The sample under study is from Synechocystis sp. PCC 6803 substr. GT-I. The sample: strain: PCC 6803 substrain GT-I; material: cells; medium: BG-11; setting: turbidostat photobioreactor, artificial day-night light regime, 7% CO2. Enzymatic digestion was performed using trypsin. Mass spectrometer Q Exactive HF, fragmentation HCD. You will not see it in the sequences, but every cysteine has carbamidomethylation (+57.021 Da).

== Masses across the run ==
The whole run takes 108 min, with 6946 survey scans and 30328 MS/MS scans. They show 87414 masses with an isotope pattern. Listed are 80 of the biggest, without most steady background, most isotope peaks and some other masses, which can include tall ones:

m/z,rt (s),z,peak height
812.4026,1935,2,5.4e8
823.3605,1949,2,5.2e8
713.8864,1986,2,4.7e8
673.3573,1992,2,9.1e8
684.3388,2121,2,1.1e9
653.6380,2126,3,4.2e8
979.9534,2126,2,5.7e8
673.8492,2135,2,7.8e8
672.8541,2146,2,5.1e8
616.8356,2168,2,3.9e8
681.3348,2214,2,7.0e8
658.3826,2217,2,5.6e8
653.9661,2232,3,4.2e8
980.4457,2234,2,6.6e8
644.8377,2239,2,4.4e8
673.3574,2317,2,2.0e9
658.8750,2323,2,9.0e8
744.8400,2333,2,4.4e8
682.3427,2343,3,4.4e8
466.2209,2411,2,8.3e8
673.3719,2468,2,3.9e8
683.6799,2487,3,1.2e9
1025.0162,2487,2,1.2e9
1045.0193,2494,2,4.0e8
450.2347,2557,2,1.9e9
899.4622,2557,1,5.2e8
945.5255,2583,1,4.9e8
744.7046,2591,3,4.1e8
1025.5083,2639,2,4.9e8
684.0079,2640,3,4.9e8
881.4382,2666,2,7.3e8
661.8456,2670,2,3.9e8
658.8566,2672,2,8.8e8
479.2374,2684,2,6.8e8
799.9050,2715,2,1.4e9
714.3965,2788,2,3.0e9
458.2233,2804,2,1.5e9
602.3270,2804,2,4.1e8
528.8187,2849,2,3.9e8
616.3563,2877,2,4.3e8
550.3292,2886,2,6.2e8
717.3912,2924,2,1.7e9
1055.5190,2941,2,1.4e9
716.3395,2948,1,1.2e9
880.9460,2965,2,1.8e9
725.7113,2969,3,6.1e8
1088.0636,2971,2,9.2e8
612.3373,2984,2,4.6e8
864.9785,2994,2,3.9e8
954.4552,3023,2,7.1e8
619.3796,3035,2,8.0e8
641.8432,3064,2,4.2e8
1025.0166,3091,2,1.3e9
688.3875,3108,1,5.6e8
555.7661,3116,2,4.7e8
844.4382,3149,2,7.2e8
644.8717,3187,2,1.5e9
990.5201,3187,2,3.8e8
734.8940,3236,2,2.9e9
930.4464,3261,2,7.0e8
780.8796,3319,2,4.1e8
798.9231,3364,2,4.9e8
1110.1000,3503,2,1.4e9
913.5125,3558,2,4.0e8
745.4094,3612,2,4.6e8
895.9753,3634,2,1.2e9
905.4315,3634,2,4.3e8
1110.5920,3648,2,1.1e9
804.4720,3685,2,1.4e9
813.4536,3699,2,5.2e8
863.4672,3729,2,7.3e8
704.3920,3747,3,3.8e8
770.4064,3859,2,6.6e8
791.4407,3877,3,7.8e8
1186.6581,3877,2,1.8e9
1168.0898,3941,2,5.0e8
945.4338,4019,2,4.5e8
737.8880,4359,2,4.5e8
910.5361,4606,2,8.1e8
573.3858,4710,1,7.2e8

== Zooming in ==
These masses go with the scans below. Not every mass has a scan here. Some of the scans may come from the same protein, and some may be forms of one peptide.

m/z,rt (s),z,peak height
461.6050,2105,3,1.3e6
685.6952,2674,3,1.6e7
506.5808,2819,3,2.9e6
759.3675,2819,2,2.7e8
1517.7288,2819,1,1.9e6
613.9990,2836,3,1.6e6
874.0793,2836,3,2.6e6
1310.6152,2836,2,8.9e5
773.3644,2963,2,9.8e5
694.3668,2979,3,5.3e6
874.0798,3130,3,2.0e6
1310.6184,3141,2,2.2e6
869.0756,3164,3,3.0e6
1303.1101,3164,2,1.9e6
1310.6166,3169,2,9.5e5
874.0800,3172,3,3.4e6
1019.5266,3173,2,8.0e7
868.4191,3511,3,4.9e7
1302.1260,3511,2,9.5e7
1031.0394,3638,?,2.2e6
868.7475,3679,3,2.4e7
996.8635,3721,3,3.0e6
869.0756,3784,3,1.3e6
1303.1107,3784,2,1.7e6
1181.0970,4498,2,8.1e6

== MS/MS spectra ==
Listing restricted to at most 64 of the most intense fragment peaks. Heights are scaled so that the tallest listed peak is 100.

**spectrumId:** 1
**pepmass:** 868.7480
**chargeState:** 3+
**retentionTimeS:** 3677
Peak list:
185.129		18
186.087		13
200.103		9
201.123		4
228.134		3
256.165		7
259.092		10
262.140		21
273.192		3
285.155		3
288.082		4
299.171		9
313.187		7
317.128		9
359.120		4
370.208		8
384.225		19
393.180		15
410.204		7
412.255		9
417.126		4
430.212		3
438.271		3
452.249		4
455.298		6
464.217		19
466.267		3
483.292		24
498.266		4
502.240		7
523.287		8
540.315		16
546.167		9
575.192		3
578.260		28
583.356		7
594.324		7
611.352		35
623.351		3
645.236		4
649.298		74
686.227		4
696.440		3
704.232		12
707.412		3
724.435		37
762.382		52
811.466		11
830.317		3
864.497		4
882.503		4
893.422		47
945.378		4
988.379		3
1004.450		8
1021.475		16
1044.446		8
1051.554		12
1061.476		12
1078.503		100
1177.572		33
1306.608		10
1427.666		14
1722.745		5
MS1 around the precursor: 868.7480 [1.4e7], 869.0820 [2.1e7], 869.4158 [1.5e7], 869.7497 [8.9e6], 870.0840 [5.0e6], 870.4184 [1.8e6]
Peptide candidates:
  AIAQVGAISAGN(+0.98)DEEVGQMIANAMDK: 95%
Fragment matches:
  1078.503 y10
  649.298 y6
  762.382 y7
  893.422 y8
  724.435 b8
  611.352 b7
  1177.572 y11
  578.260 y5
  483.292 b5
  262.140 y2
  464.217 y4
  384.225 b4
  185.129 b2
  540.315 b6
  1021.475 y9
  393.180 y3
  1427.666 b15
  186.087 internal GQ
  1061.476 y21^2
  811.466 b9
  1306.608 y12
  259.092 internal EE
  200.103 internal AQ
  299.171 internal AQV
  317.128 internal GQM
  412.255 internal IAQV
  370.208 internal IANA
  523.287 b6-NH3
  1004.450 y9-NH3
  256.165 b3
  313.187 internal IAQ
  502.240 y9-H2O^2
  594.324 b7-NH3
  583.356 a7
  455.298 a5
  1722.745 y16
  201.123 internal IS
  288.082 internal GN(+0.98)D
  864.497 b10-H2O
  882.503 b10
  417.126 internal GN(+0.98)DE
  359.120 internal AGN(+0.98)D
  285.155 internal QVG
  696.440 a8
  707.412 b8-NH3
  466.267 b5-NH3
  228.134 internal QV
  430.212 internal GQMI

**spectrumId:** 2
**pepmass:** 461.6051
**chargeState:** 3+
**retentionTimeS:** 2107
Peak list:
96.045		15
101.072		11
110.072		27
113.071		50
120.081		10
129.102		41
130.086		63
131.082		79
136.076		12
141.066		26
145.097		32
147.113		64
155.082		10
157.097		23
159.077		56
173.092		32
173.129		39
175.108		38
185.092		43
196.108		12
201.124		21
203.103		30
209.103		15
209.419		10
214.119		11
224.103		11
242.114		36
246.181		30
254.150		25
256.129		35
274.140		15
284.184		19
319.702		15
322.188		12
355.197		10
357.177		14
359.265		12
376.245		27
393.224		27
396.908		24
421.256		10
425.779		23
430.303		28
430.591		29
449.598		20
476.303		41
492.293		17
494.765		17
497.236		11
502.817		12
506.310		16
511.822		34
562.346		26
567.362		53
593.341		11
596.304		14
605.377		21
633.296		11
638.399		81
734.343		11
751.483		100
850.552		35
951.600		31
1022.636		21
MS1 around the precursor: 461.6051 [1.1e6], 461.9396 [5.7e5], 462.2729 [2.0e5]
Peptide candidates:
  GTTTATVLAHAIVK: 99%
Fragment matches:
  751.483 y7
  638.399 y6
  131.082 a2
  147.113 y1
  130.086 y1-NH3
  159.077 b2
  567.362 y5
  185.092 internal TT-H2O
  129.102 y1-H2O
  476.303 y9^2
  173.129 internal TV-CO
  175.108 internal TT-CO
  242.114 b3-H2O
  850.552 y8
  256.129 internal TTA-H2O
  511.822 y10^2
  173.092 internal TA
  145.097 internal TA-CO
  951.600 y9
  246.181 y2
  203.103 internal TT
  430.303 y4
  393.224 internal LAHA
  110.072 imm(H)
  376.245 y7^2
  562.346 y11^2
  141.066 b2-H2O
  425.779 y8^2
  201.124 internal TV
  1022.636 y10
  284.184 y5^2
  209.103 internal AH
  274.140 internal TTA
  319.702 y6^2
  359.265 y3
  502.817 y10-H2O^2
  322.188 internal LAH
  155.082 internal TA-H2O
  421.256 internal VLAH

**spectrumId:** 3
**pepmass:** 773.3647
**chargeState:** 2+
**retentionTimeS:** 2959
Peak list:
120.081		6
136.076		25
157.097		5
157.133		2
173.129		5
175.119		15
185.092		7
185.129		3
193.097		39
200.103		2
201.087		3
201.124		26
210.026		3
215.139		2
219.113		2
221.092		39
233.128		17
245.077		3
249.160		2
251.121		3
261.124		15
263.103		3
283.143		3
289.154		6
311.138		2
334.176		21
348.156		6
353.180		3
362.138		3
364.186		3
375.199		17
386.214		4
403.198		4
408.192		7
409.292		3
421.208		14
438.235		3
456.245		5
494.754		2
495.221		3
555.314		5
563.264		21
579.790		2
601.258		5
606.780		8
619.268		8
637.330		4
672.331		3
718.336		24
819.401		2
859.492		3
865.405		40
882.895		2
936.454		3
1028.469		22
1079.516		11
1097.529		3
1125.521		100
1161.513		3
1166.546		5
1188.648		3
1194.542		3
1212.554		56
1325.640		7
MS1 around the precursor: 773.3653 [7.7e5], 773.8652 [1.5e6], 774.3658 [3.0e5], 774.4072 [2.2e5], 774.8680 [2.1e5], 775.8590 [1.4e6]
Peptide candidates:
  GYISPYFVT(+27.99)DAER: 90%
Fragment matches:
  1125.521 y9
  1212.554 y10
  865.405 y7
  221.092 b2
  193.097 a2
  201.124 internal IS
  136.076 imm(Y)
  718.336 y6
  1028.469 y8
  563.264 y9^2
  334.176 b3
  375.199 y3
  233.128 internal PY-CO
  175.119 y1
  261.124 internal PY
  421.208 b4
  619.268 y5
  606.780 y10^2
  408.192 internal PYF
  185.092 internal SP
  1325.640 y11
  348.156 internal SPY
  120.081 imm(F)
  157.097 internal SP-CO
  601.258 y5-H2O
  173.129 internal IS-CO
  403.198 b4-H2O
  201.087 internal AE
  245.077 internal T(+27.99)D
  364.186 internal YIS
  495.221 internal SPYF
  283.143 internal YF-CO
  1194.542 y10-H2O
  311.138 internal YF

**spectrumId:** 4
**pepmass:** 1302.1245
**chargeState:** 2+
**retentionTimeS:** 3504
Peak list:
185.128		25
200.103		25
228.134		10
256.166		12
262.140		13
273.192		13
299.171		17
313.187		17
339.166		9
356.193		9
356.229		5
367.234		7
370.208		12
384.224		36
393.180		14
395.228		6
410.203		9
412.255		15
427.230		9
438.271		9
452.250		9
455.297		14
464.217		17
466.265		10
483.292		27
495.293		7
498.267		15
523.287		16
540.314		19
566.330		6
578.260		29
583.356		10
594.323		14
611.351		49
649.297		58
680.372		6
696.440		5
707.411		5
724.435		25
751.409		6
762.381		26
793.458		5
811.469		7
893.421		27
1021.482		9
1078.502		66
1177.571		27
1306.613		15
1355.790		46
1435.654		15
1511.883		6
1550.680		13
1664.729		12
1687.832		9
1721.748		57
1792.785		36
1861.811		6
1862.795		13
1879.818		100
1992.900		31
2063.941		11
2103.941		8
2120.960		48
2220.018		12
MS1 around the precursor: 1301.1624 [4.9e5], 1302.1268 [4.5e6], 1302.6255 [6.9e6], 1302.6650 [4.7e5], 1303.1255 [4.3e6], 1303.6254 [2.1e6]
Relative to scan 1, the neutral mass is about 0.99 Da lighter. Shared peaks include scan 1's y5, y6, y7, y8, y9, y10, y11 and y12. Moved by the same mass: that scan's y16 to 1721.748.
Peptide candidates:
  AIAQVGAISAGNDEEVGQMIANAMDK: 99%
Fragment matches:
  1879.818 y18
  1078.502 y10
  649.297 y6
  1721.748 y16
  611.351 b7
  2120.960 y21
  384.224 b4
  1792.785 y17
  1992.900 y19
  578.260 y5
  893.421 y8
  1177.571 y11
  483.292 b5
  762.381 y7
  185.128 b2
  724.435 b8
  200.103 internal AQ
  540.314 b6
  464.217 y4
  299.171 internal AQV
  313.187 internal IAQ
  523.287 b6-NH3
  1435.654 y13
  1306.613 y12
  412.255 internal IAQV
  594.323 b7-NH3
  393.180 y3
  455.297 a5
  1862.795 y18-NH3
  262.140 y2
  1550.680 y14
  256.166 b3
  370.208 internal IANA
  2220.018 y22
  1664.729 y15
  2063.941 y20
  228.134 internal QV
  583.356 a7
  466.265 b5-NH3
  1021.482 y9
  356.193 internal AQVG
  2103.941 y21-NH3
  811.469 b9
  1861.811 y18-H2O
  356.229 a4
  696.440 a8
  793.458 b9-H2O
  707.411 b8-NH3

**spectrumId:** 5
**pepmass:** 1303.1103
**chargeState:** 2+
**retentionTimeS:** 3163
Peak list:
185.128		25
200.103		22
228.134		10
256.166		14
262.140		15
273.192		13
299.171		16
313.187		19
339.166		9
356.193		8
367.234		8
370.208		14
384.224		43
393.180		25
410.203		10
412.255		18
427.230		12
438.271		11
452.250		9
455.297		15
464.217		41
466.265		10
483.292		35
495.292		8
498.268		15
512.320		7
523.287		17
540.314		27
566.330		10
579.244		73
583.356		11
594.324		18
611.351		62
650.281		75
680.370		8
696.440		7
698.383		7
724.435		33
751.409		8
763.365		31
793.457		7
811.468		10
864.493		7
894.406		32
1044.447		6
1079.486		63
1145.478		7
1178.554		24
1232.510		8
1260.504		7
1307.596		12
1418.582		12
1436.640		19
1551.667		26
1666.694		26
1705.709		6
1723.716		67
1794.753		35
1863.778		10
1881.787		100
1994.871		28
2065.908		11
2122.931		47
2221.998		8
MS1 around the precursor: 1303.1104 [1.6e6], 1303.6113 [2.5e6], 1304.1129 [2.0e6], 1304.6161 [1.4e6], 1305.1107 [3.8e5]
Relative to scan 1, this peptide measures about 0.98 Da heavier. The peaks in common include scan 1's b5, b6, b7, b8, b9, y2, y3 and y4. Moved by the same mass: scan 1's y5 to 579.244, y6 to 650.281, y7 to 763.365, y8 to 894.406, y10 to 1079.486.
Peptide candidates:
  AIAQVGAISAGN(+0.98)DEEVGQMIAN(+0.98)AMDK: 99%
Fragment matches:
  1881.787 y18
  650.281 y6
  579.244 y5
  1723.716 y16
  1079.486 y10
  611.351 b7
  2122.931 y21
  384.224 b4
  464.217 y4
  1794.753 y17
  483.292 b5
  724.435 b8
  894.406 y8
  763.365 y7
  1994.871 y19
  540.314 b6
  1666.694 y15
  1551.667 y14
  185.128 b2
  393.180 y3
  1178.554 y11
  200.103 internal AQ
  313.187 internal IAQ
  1436.640 y13
  412.255 internal IAQV
  594.324 b7-NH3
  523.287 b6-NH3
  299.171 internal AQV
  262.140 y2
  455.297 a5
  256.166 b3
  1307.596 y12
  2065.908 y20
  583.356 a7
  228.134 internal QV
  466.265 b5-NH3
  1863.778 y18-H2O
  811.468 b9
  356.193 internal AQVG
  2221.998 y22
  696.440 a8
  864.493 b10-H2O
  793.457 b9-H2O
  512.320 a6
  1705.709 y16-H2O

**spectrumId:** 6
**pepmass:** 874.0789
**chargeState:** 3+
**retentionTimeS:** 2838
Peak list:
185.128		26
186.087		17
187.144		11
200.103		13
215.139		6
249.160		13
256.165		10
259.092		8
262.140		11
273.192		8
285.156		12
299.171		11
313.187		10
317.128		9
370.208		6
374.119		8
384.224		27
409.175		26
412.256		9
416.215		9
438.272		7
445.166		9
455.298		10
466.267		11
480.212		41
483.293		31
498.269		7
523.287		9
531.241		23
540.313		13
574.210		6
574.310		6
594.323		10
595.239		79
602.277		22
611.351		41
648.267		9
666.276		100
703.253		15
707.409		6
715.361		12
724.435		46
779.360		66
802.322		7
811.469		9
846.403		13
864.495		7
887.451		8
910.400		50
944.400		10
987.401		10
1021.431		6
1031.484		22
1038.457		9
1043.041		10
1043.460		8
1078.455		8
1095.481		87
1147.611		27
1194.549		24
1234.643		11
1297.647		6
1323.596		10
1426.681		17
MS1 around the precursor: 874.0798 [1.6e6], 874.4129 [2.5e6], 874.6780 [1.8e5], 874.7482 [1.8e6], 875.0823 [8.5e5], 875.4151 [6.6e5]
Relative to scan 5, this peptide measures about 15.01 Da heavier. The peaks in common include that scan's b3, b4, b5, b6, b7, b8, b9 and y2.
Peptide candidates:
  AIAQVGAISAGNDEEVGQMIAN(+0.98)AM(+15.99)DK: 99%
Fragment matches:
  666.276 y6
  1095.481 y10
  595.239 y5
  779.360 y7
  910.400 y8
  724.435 b8
  611.351 b7
  480.212 y4
  483.293 b5
  384.224 b4
  409.175 y3
  185.128 b2
  1194.549 y11
  531.241 y5-CH4SO
  1031.484 y10-CH4SO
  602.277 y6-CH4SO
  1426.681 b15
  186.087 internal GQ
  200.103 internal AQ
  540.313 b6
  846.403 y8-CH4SO
  715.361 y7-CH4SO
  285.156 internal QVG
  299.171 internal AQV
  262.140 y2
  466.267 b5-NH3
  1323.596 y12
  256.165 b3
  594.323 b7-NH3
  313.187 internal IAQ
  455.298 a5
  811.469 b9
  1038.457 y9
  416.215 y4-CH4SO
  412.256 internal IAQV
  317.128 internal GQM
  523.287 b6-NH3
  648.267 y6-H2O
  259.092 internal EE
  374.119 internal DEE
  1078.455 y10-NH3
  864.495 b10-H2O
  1297.647 b14
  1021.431 y9-NH3
  707.409 b8-NH3

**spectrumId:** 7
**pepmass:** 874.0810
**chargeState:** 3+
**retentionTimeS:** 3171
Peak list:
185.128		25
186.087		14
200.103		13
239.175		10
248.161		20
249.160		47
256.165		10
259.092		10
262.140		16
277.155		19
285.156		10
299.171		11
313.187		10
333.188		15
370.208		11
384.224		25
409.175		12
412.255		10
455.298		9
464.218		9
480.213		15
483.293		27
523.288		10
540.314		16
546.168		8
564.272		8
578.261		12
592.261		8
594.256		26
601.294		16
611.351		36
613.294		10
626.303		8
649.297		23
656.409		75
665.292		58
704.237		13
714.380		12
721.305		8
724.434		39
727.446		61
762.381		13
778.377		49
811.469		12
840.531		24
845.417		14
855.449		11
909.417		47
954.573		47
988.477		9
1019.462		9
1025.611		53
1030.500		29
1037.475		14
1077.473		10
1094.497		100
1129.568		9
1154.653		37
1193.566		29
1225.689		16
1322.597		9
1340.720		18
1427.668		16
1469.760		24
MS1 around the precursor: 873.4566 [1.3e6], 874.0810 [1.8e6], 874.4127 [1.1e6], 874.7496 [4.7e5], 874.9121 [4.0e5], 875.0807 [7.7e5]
The same precursor as scan 6, but 6 min later. A modification may sit on another residue here, which would move the fragments between the two sites. Shared peaks include that scan's b5, b6, b7, b8, b9, y2, y3 and y4.
Peptide candidates:
  AIAQVGAISAGN(+0.98)DEEVGQMIANAM(+15.99)DK: 90%
Fragment matches:
  1094.497 y10
  665.292 y6
  778.377 y7
  909.417 y8
  724.434 b8
  611.351 b7
  1030.500 y10-CH4SO
  1193.566 y11
  483.293 b5
  594.256 y5
  384.224 b4
  185.128 b2
  262.140 y2
  601.294 y6-CH4SO
  1427.668 b15
  540.314 b6
  480.213 y4
  1037.475 y9
  845.417 y8-CH4SO
  186.087 internal GQ
  200.103 internal AQ
  409.175 y3
  714.380 y7-CH4SO
  811.469 b9
  299.171 internal AQV
  370.208 internal IANA
  412.255 internal IAQV
  1077.473 y10-NH3
  313.187 internal IAQ
  256.165 b3
  523.288 b6-NH3
  259.092 internal EE
  285.156 internal QVG
  1019.462 y9-H2O
  1129.568 y11-CH4SO
  1322.597 y12
  455.298 a5

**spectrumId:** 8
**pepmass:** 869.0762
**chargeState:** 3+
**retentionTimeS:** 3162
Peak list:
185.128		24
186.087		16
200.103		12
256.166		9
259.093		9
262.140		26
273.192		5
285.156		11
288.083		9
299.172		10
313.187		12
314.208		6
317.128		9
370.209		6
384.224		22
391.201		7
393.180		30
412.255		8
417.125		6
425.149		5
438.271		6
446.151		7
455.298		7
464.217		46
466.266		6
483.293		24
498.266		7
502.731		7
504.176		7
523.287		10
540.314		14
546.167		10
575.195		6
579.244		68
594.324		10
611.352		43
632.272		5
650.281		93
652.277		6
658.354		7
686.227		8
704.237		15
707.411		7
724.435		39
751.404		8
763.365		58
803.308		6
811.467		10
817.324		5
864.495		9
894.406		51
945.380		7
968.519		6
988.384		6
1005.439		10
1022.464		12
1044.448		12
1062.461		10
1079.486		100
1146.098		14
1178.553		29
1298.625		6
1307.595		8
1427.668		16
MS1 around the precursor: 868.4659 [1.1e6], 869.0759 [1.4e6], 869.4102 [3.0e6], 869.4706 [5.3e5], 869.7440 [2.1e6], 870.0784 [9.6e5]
Same neutral mass as scan 5, in a different charge state and at about the same time. Recurring here: scan 5's y4, y5, y6, y7, y8, y10, y11 and y12.
Peptide candidates:
  AIAQVGAISAGN(+0.98)DEEVGQMIAN(+0.98)AMDK: 95%
Fragment matches:
  1079.486 y10
  650.281 y6
  579.244 y5
  763.365 y7
  894.406 y8
  464.217 y4
  611.352 b7
  724.435 b8
  393.180 y3
  1178.553 y11
  262.140 y2
  483.293 b5
  185.128 b2
  384.224 b4
  186.087 internal GQ
  1427.668 b15
  540.314 b6
  200.103 internal AQ
  313.187 internal IAQ
  1022.464 y9
  285.156 internal QVG
  299.172 internal AQV
  811.467 b9
  1005.439 y9-NH3
  523.287 b6-NH3
  594.324 b7-NH3
  1062.461 y10-NH3
  259.093 internal EE
  317.128 y6-NH3^2
  288.083 internal GN(+0.98)D
  256.166 b3
  864.495 b10-H2O
  412.255 internal IAQV
  1307.595 y12
  455.298 a5
  707.411 b8-NH3
  502.731 y9-H2O^2
  466.266 b5-NH3
  1298.625 b14
  417.125 internal GN(+0.98)DE
  632.272 y6-H2O

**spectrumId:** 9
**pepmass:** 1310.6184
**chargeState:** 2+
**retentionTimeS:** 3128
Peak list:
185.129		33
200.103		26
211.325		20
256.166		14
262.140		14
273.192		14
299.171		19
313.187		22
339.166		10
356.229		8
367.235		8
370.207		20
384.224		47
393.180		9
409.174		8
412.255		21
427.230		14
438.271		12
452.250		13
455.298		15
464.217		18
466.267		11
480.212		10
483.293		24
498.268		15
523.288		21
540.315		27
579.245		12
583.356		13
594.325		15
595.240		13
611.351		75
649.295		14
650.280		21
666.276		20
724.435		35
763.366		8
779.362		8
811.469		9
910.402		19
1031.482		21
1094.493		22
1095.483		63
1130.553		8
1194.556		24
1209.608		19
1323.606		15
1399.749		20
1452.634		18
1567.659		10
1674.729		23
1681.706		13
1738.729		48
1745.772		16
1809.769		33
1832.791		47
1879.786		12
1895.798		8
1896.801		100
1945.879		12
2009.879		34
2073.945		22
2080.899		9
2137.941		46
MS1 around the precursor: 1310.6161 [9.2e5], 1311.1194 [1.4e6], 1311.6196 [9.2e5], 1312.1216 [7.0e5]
Same neutral mass as scan 7, at another charge. A modification may sit on another residue here, which would move the fragments between the two sites. The peaks in common include that scan's b3, b4, b5, b6, b7, b8, b9 and y2.
Peptide candidates:
  AIAQVGAISAGNDEEVGQM(+15.99)IAN(+0.98)AMDK: 99%
Fragment matches:
  1896.801 y18
  611.351 b7
  1095.483 y10
  1738.729 y16
  384.224 b4
  1832.791 y18-CH4SO
  2137.941 y21
  724.435 b8
  2009.879 y19
  1809.769 y17
  185.129 b2
  540.315 b6
  200.103 internal AQ
  483.293 b5
  1194.556 y11
  1674.729 y16-CH4SO
  2073.945 y21-CH4SO
  313.187 internal IAQ
  523.288 b6-NH3
  1031.482 y10-CH4SO
  412.255 internal IAQV
  650.280 y6
  910.402 y8
  299.171 internal AQV
  1452.634 y13
  464.217 y4
  1745.772 y17-CH4SO
  455.298 a5
  594.325 b7-NH3
  262.140 y2
  256.166 b3
  583.356 a7
  1681.706 y15
  1879.786 y18-NH3
  579.245 y5
  1945.879 y19-CH4SO
  466.267 b5-NH3
  1567.659 y14
  811.469 b9
  393.180 y3
  763.366 y7
  1130.553 y11-CH4SO
  356.229 a4

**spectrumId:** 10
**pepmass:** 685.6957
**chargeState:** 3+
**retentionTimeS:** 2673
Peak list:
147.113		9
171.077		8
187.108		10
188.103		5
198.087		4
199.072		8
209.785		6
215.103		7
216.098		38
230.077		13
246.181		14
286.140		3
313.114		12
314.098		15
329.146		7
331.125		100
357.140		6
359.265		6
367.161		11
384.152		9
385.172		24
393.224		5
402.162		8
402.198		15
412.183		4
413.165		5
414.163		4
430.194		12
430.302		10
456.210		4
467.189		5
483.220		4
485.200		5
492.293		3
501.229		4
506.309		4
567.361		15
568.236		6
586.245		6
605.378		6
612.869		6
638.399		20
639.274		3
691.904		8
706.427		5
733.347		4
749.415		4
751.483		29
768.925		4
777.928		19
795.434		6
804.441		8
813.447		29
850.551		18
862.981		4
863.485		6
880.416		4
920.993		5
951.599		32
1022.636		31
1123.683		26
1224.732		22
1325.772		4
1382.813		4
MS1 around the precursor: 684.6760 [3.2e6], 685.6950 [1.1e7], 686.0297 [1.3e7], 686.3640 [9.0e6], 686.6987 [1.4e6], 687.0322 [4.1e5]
Against scan 2, this peptide measures about 672.27 Da heavier. The peaks in common include that scan's y3, y4, y5, y6, y7, y8, y9 and y10.
Peptide candidates:
  TNDVAGDGTTTATVLAHAIVK: 99%
Fragment matches:
  331.125 b3
  216.098 b2
  951.599 y9
  1022.636 y10
  813.447 y17^2
  751.483 y7
  1123.683 y11
  1224.732 y12
  638.399 y6
  777.928 y16^2
  850.551 y8
  567.361 y5
  314.098 b3-NH3
  402.198 a4
  246.181 y2
  230.077 internal ND
  313.114 b3-H2O
  430.194 b4
  430.302 y4
  187.108 internal DV-CO
  147.113 y1
  199.072 b2-NH3
  691.904 y14^2
  804.441 y17-H2O^2
  329.146 internal NDV
  215.103 internal DV
  612.869 y12^2
  863.485 y18^2 13C
  359.265 y3
  393.224 internal LAHA
  413.165 b4-NH3
  188.103 a2
  768.925 y16-H2O^2
  501.229 b5
  862.981 y18^2
  198.087 b2-H2O
  412.183 b4-H2O
  483.220 b5-H2O
  749.415 y15^2
  1325.772 y13
  286.140 internal DVA

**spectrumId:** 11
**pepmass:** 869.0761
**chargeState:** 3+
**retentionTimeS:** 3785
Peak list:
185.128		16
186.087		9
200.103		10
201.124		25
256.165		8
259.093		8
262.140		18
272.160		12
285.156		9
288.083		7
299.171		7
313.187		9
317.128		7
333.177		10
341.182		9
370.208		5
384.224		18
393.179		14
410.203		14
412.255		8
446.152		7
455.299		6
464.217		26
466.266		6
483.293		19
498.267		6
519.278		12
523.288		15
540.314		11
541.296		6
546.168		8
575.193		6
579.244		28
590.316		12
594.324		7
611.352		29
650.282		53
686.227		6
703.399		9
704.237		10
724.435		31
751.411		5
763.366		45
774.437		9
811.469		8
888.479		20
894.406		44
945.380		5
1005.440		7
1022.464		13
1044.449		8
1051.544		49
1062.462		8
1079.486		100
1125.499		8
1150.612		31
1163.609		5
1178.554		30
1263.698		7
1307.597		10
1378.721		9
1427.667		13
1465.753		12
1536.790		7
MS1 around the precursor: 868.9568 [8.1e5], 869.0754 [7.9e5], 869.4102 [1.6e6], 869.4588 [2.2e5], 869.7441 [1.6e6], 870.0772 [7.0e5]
The same precursor as scan 8, but 10 min later. The peaks in common include scan 8's y5, y6, y7, y8, y9, y10, y11 and y12.
Peptide candidates:
  AIAQVGAISAGN(+0.98)DEEVGQMIAN(+0.98)AMDK: 90%
Fragment matches:
  1079.486 y10
  650.282 y6
  763.366 y7
  894.406 y8
  724.435 b8
  1178.554 y11
  611.352 b7
  579.244 y5
  464.217 y4
  201.124 internal IS
  483.293 b5
  384.224 b4
  262.140 y2
  185.128 b2
  523.288 b6-NH3
  393.179 y3
  1022.464 y9
  1427.667 b15
  272.160 internal AIS
  540.314 b6
  200.103 internal AQ
  1307.597 y12
  186.087 internal GQ
  285.156 internal QVG
  313.187 internal IAQ
  256.165 b3
  412.255 internal IAQV
  1062.462 y10-NH3
  259.093 internal EE
  811.469 b9
  288.083 internal GN(+0.98)D
  1005.440 y9-NH3
  594.324 b7-NH3
  299.171 internal AQV
  317.128 y6-NH3^2
  455.299 a5
  466.266 b5-NH3

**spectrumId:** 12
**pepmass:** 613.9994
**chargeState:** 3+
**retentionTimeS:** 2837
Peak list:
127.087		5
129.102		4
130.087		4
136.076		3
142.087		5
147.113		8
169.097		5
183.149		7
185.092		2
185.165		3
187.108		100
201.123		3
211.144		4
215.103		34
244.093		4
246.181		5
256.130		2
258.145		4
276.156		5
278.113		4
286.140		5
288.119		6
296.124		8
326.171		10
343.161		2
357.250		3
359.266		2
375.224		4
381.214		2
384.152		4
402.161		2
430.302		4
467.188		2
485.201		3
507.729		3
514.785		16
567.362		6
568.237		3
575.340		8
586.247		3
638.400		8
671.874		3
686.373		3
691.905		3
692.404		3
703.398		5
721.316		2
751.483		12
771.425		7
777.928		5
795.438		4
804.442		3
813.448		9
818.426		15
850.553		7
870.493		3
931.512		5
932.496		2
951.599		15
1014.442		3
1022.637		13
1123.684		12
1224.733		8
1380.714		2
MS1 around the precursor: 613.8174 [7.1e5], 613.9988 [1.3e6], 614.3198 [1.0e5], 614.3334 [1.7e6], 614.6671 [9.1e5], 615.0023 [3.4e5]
Against scan 10, this peptide measures about 215.09 Da lighter. Recurring here: scan 10's y8, y9, y10, y11, y12, y14^2, y16^2 and y17^2. Shifted by that mass: scan 10's b4 to 215.103 (b2 here), b5 to 286.140 (b3 here).
Peptide candidates:
  DVAGDGTTTATVLAHAIVK: 99%
Fragment matches:
  187.108 a2
  215.103 b2
  951.599 y9
  1022.637 y10
  751.483 y7
  1123.684 y11
  813.448 y17^2
  1224.733 y12
  147.113 y1
  638.400 y6
  850.553 y8
  567.362 y5
  777.928 y16^2
  286.140 b3
  246.181 y2
  258.145 a3
  129.102 y1-H2O
  130.087 y1-NH3
  430.302 y4
  244.093 internal AGD
  692.404 y14^2 13C
  804.442 y17-H2O^2
  201.123 internal TV
  691.905 y14^2
  343.161 b4
  359.266 y3

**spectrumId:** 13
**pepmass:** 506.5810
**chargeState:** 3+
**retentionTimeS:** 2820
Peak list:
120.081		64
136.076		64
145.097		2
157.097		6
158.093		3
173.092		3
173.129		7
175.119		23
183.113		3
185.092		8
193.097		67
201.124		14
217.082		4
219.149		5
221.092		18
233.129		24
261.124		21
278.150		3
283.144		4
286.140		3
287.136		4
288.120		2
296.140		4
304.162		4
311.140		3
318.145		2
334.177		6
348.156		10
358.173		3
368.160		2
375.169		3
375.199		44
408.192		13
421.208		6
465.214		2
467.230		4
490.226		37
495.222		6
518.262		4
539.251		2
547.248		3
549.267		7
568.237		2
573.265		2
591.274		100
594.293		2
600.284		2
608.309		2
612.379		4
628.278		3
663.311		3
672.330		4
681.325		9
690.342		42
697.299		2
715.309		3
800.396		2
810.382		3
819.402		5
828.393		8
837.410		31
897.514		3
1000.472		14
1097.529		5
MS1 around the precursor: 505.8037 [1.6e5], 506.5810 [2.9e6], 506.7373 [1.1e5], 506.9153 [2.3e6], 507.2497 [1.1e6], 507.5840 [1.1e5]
Against scan 3, the neutral mass is about 27.99 Da lighter. The peaks in common include scan 3's b2, b3, b4, y1 and y3. Moved by the same mass: that scan's y5 to 591.274, y6 to 690.342, y7 to 837.410, y8 to 1000.472, y9 to 1097.529.
Peptide candidates:
  GYISPYFVTDAER: 99%
Fragment matches:
  591.274 y5
  193.097 a2
  136.076 imm(Y)
  120.081 imm(F)
  375.199 y3
  690.342 y6
  490.226 y4
  837.410 y7
  233.129 internal PY-CO
  175.119 y1
  261.124 internal PY
  221.092 b2
  1000.472 y8
  201.124 internal IS
  408.192 internal PYF
  348.156 internal SPY
  681.325 b6
  828.393 b7
  185.092 internal SP
  549.267 y9^2
  173.129 internal IS-CO
  421.208 b4
  157.097 internal SP-CO
  334.177 b3
  495.222 internal SPYF
  1097.529 y9
  819.402 y7-H2O
  296.140 y5^2
  518.262 b5
  672.330 y6-H2O
  217.082 internal TD
  304.162 y2
  283.144 internal YF-CO
  287.136 y2-NH3
  358.173 y3-NH3
  158.093 y1-NH3
  183.113 internal IS-H2O
  311.140 internal YF
  663.311 b6-H2O
  810.382 b7-H2O
  573.265 y5-H2O
  800.396 a7
  608.309 internal PYFVT
  288.120 internal TDA

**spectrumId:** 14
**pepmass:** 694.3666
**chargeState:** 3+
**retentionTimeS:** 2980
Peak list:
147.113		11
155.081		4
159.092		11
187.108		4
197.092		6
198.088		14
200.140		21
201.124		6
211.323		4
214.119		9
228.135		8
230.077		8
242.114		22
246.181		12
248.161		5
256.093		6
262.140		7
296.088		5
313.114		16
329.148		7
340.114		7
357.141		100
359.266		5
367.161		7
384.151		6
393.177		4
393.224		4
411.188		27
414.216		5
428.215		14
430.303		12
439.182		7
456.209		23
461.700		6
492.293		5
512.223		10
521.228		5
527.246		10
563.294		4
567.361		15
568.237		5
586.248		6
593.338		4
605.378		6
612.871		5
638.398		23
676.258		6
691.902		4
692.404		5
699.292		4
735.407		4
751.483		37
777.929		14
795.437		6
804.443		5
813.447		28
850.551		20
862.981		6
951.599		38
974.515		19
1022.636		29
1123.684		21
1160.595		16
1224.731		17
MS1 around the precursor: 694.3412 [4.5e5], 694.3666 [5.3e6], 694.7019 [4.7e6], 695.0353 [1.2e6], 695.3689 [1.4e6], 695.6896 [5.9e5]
Against scan 10, the neutral mass is about 26.01 Da heavier. Shared peaks include scan 10's y10, y11, y12, y12^2, y14^2, y16^2, y17^2 and y18^2. Moved by the same mass: scan 10's b2 to 242.114, b3 to 357.141, b4 to 456.209, b5 to 527.246.
Peptide candidates:
  (+26.02)-TNDVAGDGTTTATVLAHAIVK: 85%
Fragment matches:
  357.141 b3
  951.599 y9
  751.483 y7
  1022.636 y10
  813.447 y17^2
  638.398 y6
  456.209 b4
  242.114 b2
  1123.684 y11
  850.551 y8
  1224.731 y12
  567.361 y5
  777.929 y16^2
  428.215 a4
  430.303 y4
  246.181 y2
  147.113 y1
  527.246 b5
  214.119 a2
  228.135 internal VAG
  230.077 internal ND
  340.114 b3-NH3
  329.148 a3
  439.182 b4-NH3
  862.981 y18^2
  201.124 internal TV
  359.266 y3
  804.443 y17-H2O^2
  612.871 y12^2
  692.404 y14^2 13C
  699.292 b7
  691.902 y14^2
  393.224 internal LAHA

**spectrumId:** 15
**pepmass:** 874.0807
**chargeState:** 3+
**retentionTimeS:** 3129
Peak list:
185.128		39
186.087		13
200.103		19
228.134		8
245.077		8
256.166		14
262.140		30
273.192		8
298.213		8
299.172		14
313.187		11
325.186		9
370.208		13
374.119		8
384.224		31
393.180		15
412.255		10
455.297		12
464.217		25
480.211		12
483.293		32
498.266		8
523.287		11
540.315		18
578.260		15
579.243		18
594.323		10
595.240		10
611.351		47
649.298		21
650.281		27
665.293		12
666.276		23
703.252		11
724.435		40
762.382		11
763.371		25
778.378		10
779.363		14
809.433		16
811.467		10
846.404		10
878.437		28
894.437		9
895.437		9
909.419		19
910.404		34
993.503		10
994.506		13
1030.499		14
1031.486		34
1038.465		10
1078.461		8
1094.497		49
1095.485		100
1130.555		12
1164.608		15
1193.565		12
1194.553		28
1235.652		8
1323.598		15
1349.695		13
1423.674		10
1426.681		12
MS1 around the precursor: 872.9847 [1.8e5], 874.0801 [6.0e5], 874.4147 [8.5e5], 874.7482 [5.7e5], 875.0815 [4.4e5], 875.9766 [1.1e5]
Same precursor as scan 7. A modification may sit on another residue here, which would move the fragments between the two sites. The peaks in common include scan 7's b3, b4, b5, b6, b7, b8, b9 and y2.
Peptide candidates:
  AIAQVGAISAGNDEEVGQM(+15.99)IAN(+0.98)AMDK: 70%
  AIAQVGAISAGNDEEVGQ(+0.98)M(+15.99)IANAMDK: 15%
  AIAQVGAISAGNDEEVGQMIAN(+0.98)AM(+15.99)DK: 5%
Fragment matches (top candidate):
  1095.485 y10
  611.351 b7
  724.435 b8
  185.128 b2
  910.404 y8
  1031.486 y10-CH4SO
  483.293 b5
  384.224 b4
  262.140 y2
  1194.553 y11
  650.281 y6
  763.371 y7
  464.217 y4
  200.103 internal AQ
  540.315 b6
  579.243 y5
  393.180 y3
  1323.598 y12
  256.166 b3
  299.172 internal AQV
  186.087 internal GQ
  455.297 a5
  1130.555 y11-CH4SO
  1426.681 b15
  523.287 b6-NH3
  313.187 internal IAQ
  1038.465 y9
  412.255 internal IAQV
  811.467 b9
  594.323 b7-NH3
  846.404 y8-CH4SO
  228.134 internal QV
  245.077 internal DE
  1078.461 y10-NH3
  374.119 internal DEE

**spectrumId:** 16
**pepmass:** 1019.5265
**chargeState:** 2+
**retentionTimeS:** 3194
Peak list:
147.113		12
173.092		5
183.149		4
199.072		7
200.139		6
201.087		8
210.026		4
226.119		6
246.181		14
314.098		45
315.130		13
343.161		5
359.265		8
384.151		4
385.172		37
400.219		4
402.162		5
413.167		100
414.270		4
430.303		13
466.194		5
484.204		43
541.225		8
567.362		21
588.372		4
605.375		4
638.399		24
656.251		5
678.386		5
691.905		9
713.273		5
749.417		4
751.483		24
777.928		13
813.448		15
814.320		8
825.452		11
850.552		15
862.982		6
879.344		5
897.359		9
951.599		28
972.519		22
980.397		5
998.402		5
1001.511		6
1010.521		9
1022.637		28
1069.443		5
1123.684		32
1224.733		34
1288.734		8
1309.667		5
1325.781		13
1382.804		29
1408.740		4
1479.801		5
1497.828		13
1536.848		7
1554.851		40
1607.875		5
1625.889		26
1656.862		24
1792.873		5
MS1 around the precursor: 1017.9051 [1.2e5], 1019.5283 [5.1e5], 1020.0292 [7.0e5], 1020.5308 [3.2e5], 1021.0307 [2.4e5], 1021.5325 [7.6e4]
Compared with scan 10, this peptide measures about 17.03 Da lighter. Recurring here: that scan's y11, y12, y13, y14^2, y15^2, y16^2, y17^2 and y18^2. Shifted by that mass: scan 10's b2 to 199.072, b3 to 314.098, b4 to 413.167, b5 to 484.204.
Peptide candidates:
  TN(-17.03)DVAGDGTTTATVLAHAIVK: 75%
Fragment matches:
  413.167 b4
  314.098 b3
  484.204 b5
  1554.851 y16
  385.172 a4
  1224.733 y12
  1123.684 y11
  1382.804 y14
  1022.637 y10
  951.599 y9
  1625.889 y17
  751.483 y7
  638.399 y6
  567.362 y5
  813.448 y17^2
  850.552 y8
  246.181 y2
  430.303 y4
  1325.781 y13
  1497.828 y15
  777.928 y16^2
  147.113 y1
  691.905 y14^2
  897.359 b10-H2O
  1010.521 parent-H2O^2
  814.320 b9
  541.225 b6
  359.265 y3
  1536.848 y16-H2O
  199.072 b2
  862.982 y18^2
  998.402 b11-H2O
  656.251 b7
  173.092 internal TA
  1607.875 y17-H2O
  1792.873 b19
  466.194 b5-H2O
  343.161 internal DVAG
  713.273 b8
  1069.443 b12-H2O
  749.417 y15^2

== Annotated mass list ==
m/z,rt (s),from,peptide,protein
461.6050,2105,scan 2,GTTTATVLAHAIVK,groEL1
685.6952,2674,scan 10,TNDVAGDGTTTATVLAHAIVK,groEL1
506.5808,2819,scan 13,GYISPYFVTDAER,groEL1
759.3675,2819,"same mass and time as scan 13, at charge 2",GYISPYFVTDAER,groEL1
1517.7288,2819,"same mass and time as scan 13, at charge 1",GYISPYFVTDAER,groEL1
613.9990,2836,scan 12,DVAGDGTTTATVLAHAIVK,groEL1
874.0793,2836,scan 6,AIAQVGAISAGNDEEVGQMIAN(+0.98)AM(+15.99)DK,groEL1
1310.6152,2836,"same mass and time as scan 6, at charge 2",AIAQVGAISAGNDEEVGQMIAN(+0.98)AM(+15.99)DK,groEL1
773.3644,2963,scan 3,GYISPYFVT(+27.99)DAER,groEL1
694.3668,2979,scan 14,(+26.02)-TNDVAGDGTTTATVLAHAIVK,groEL1
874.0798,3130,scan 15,AIAQVGAISAGNDEEVGQM(+15.99)IAN(+0.98)AMDK (site uncertain),groEL1
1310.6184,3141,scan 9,AIAQVGAISAGNDEEVGQM(+15.99)IAN(+0.98)AMDK,groEL1
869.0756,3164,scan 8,AIAQVGAISAGN(+0.98)DEEVGQMIAN(+0.98)AMDK,groEL1
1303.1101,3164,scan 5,AIAQVGAISAGN(+0.98)DEEVGQMIAN(+0.98)AMDK,groEL1
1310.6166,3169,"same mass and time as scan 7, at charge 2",AIAQVGAISAGN(+0.98)DEEVGQMIANAM(+15.99)DK,groEL1
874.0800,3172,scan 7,AIAQVGAISAGN(+0.98)DEEVGQMIANAM(+15.99)DK,groEL1
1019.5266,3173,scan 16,TN(-17.03)DVAGDGTTTATVLAHAIVK (uncertain),"groEL1, if the peptide is right"
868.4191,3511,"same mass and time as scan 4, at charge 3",AIAQVGAISAGNDEEVGQMIANAMDK,groEL1
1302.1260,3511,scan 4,AIAQVGAISAGNDEEVGQMIANAMDK,groEL1
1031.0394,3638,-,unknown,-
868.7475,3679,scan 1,AIAQVGAISAGN(+0.98)DEEVGQMIANAMDK,groEL1
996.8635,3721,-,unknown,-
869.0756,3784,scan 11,AIAQVGAISAGN(+0.98)DEEVGQMIAN(+0.98)AMDK,groEL1
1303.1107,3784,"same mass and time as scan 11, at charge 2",AIAQVGAISAGN(+0.98)DEEVGQMIAN(+0.98)AMDK,groEL1
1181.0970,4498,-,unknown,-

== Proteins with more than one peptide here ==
- Scans 1, 2, 3, 4, 5, 6, 7, 8, 9, 10, 11, 12, 13, 14 and 15: 5 peptides of Chaperonin GroEL 1 (groEL1, Q05972). These scans cover residues 80-100, 142-167 and 197-209 of its 541 residues. Scan 16 may belong here too.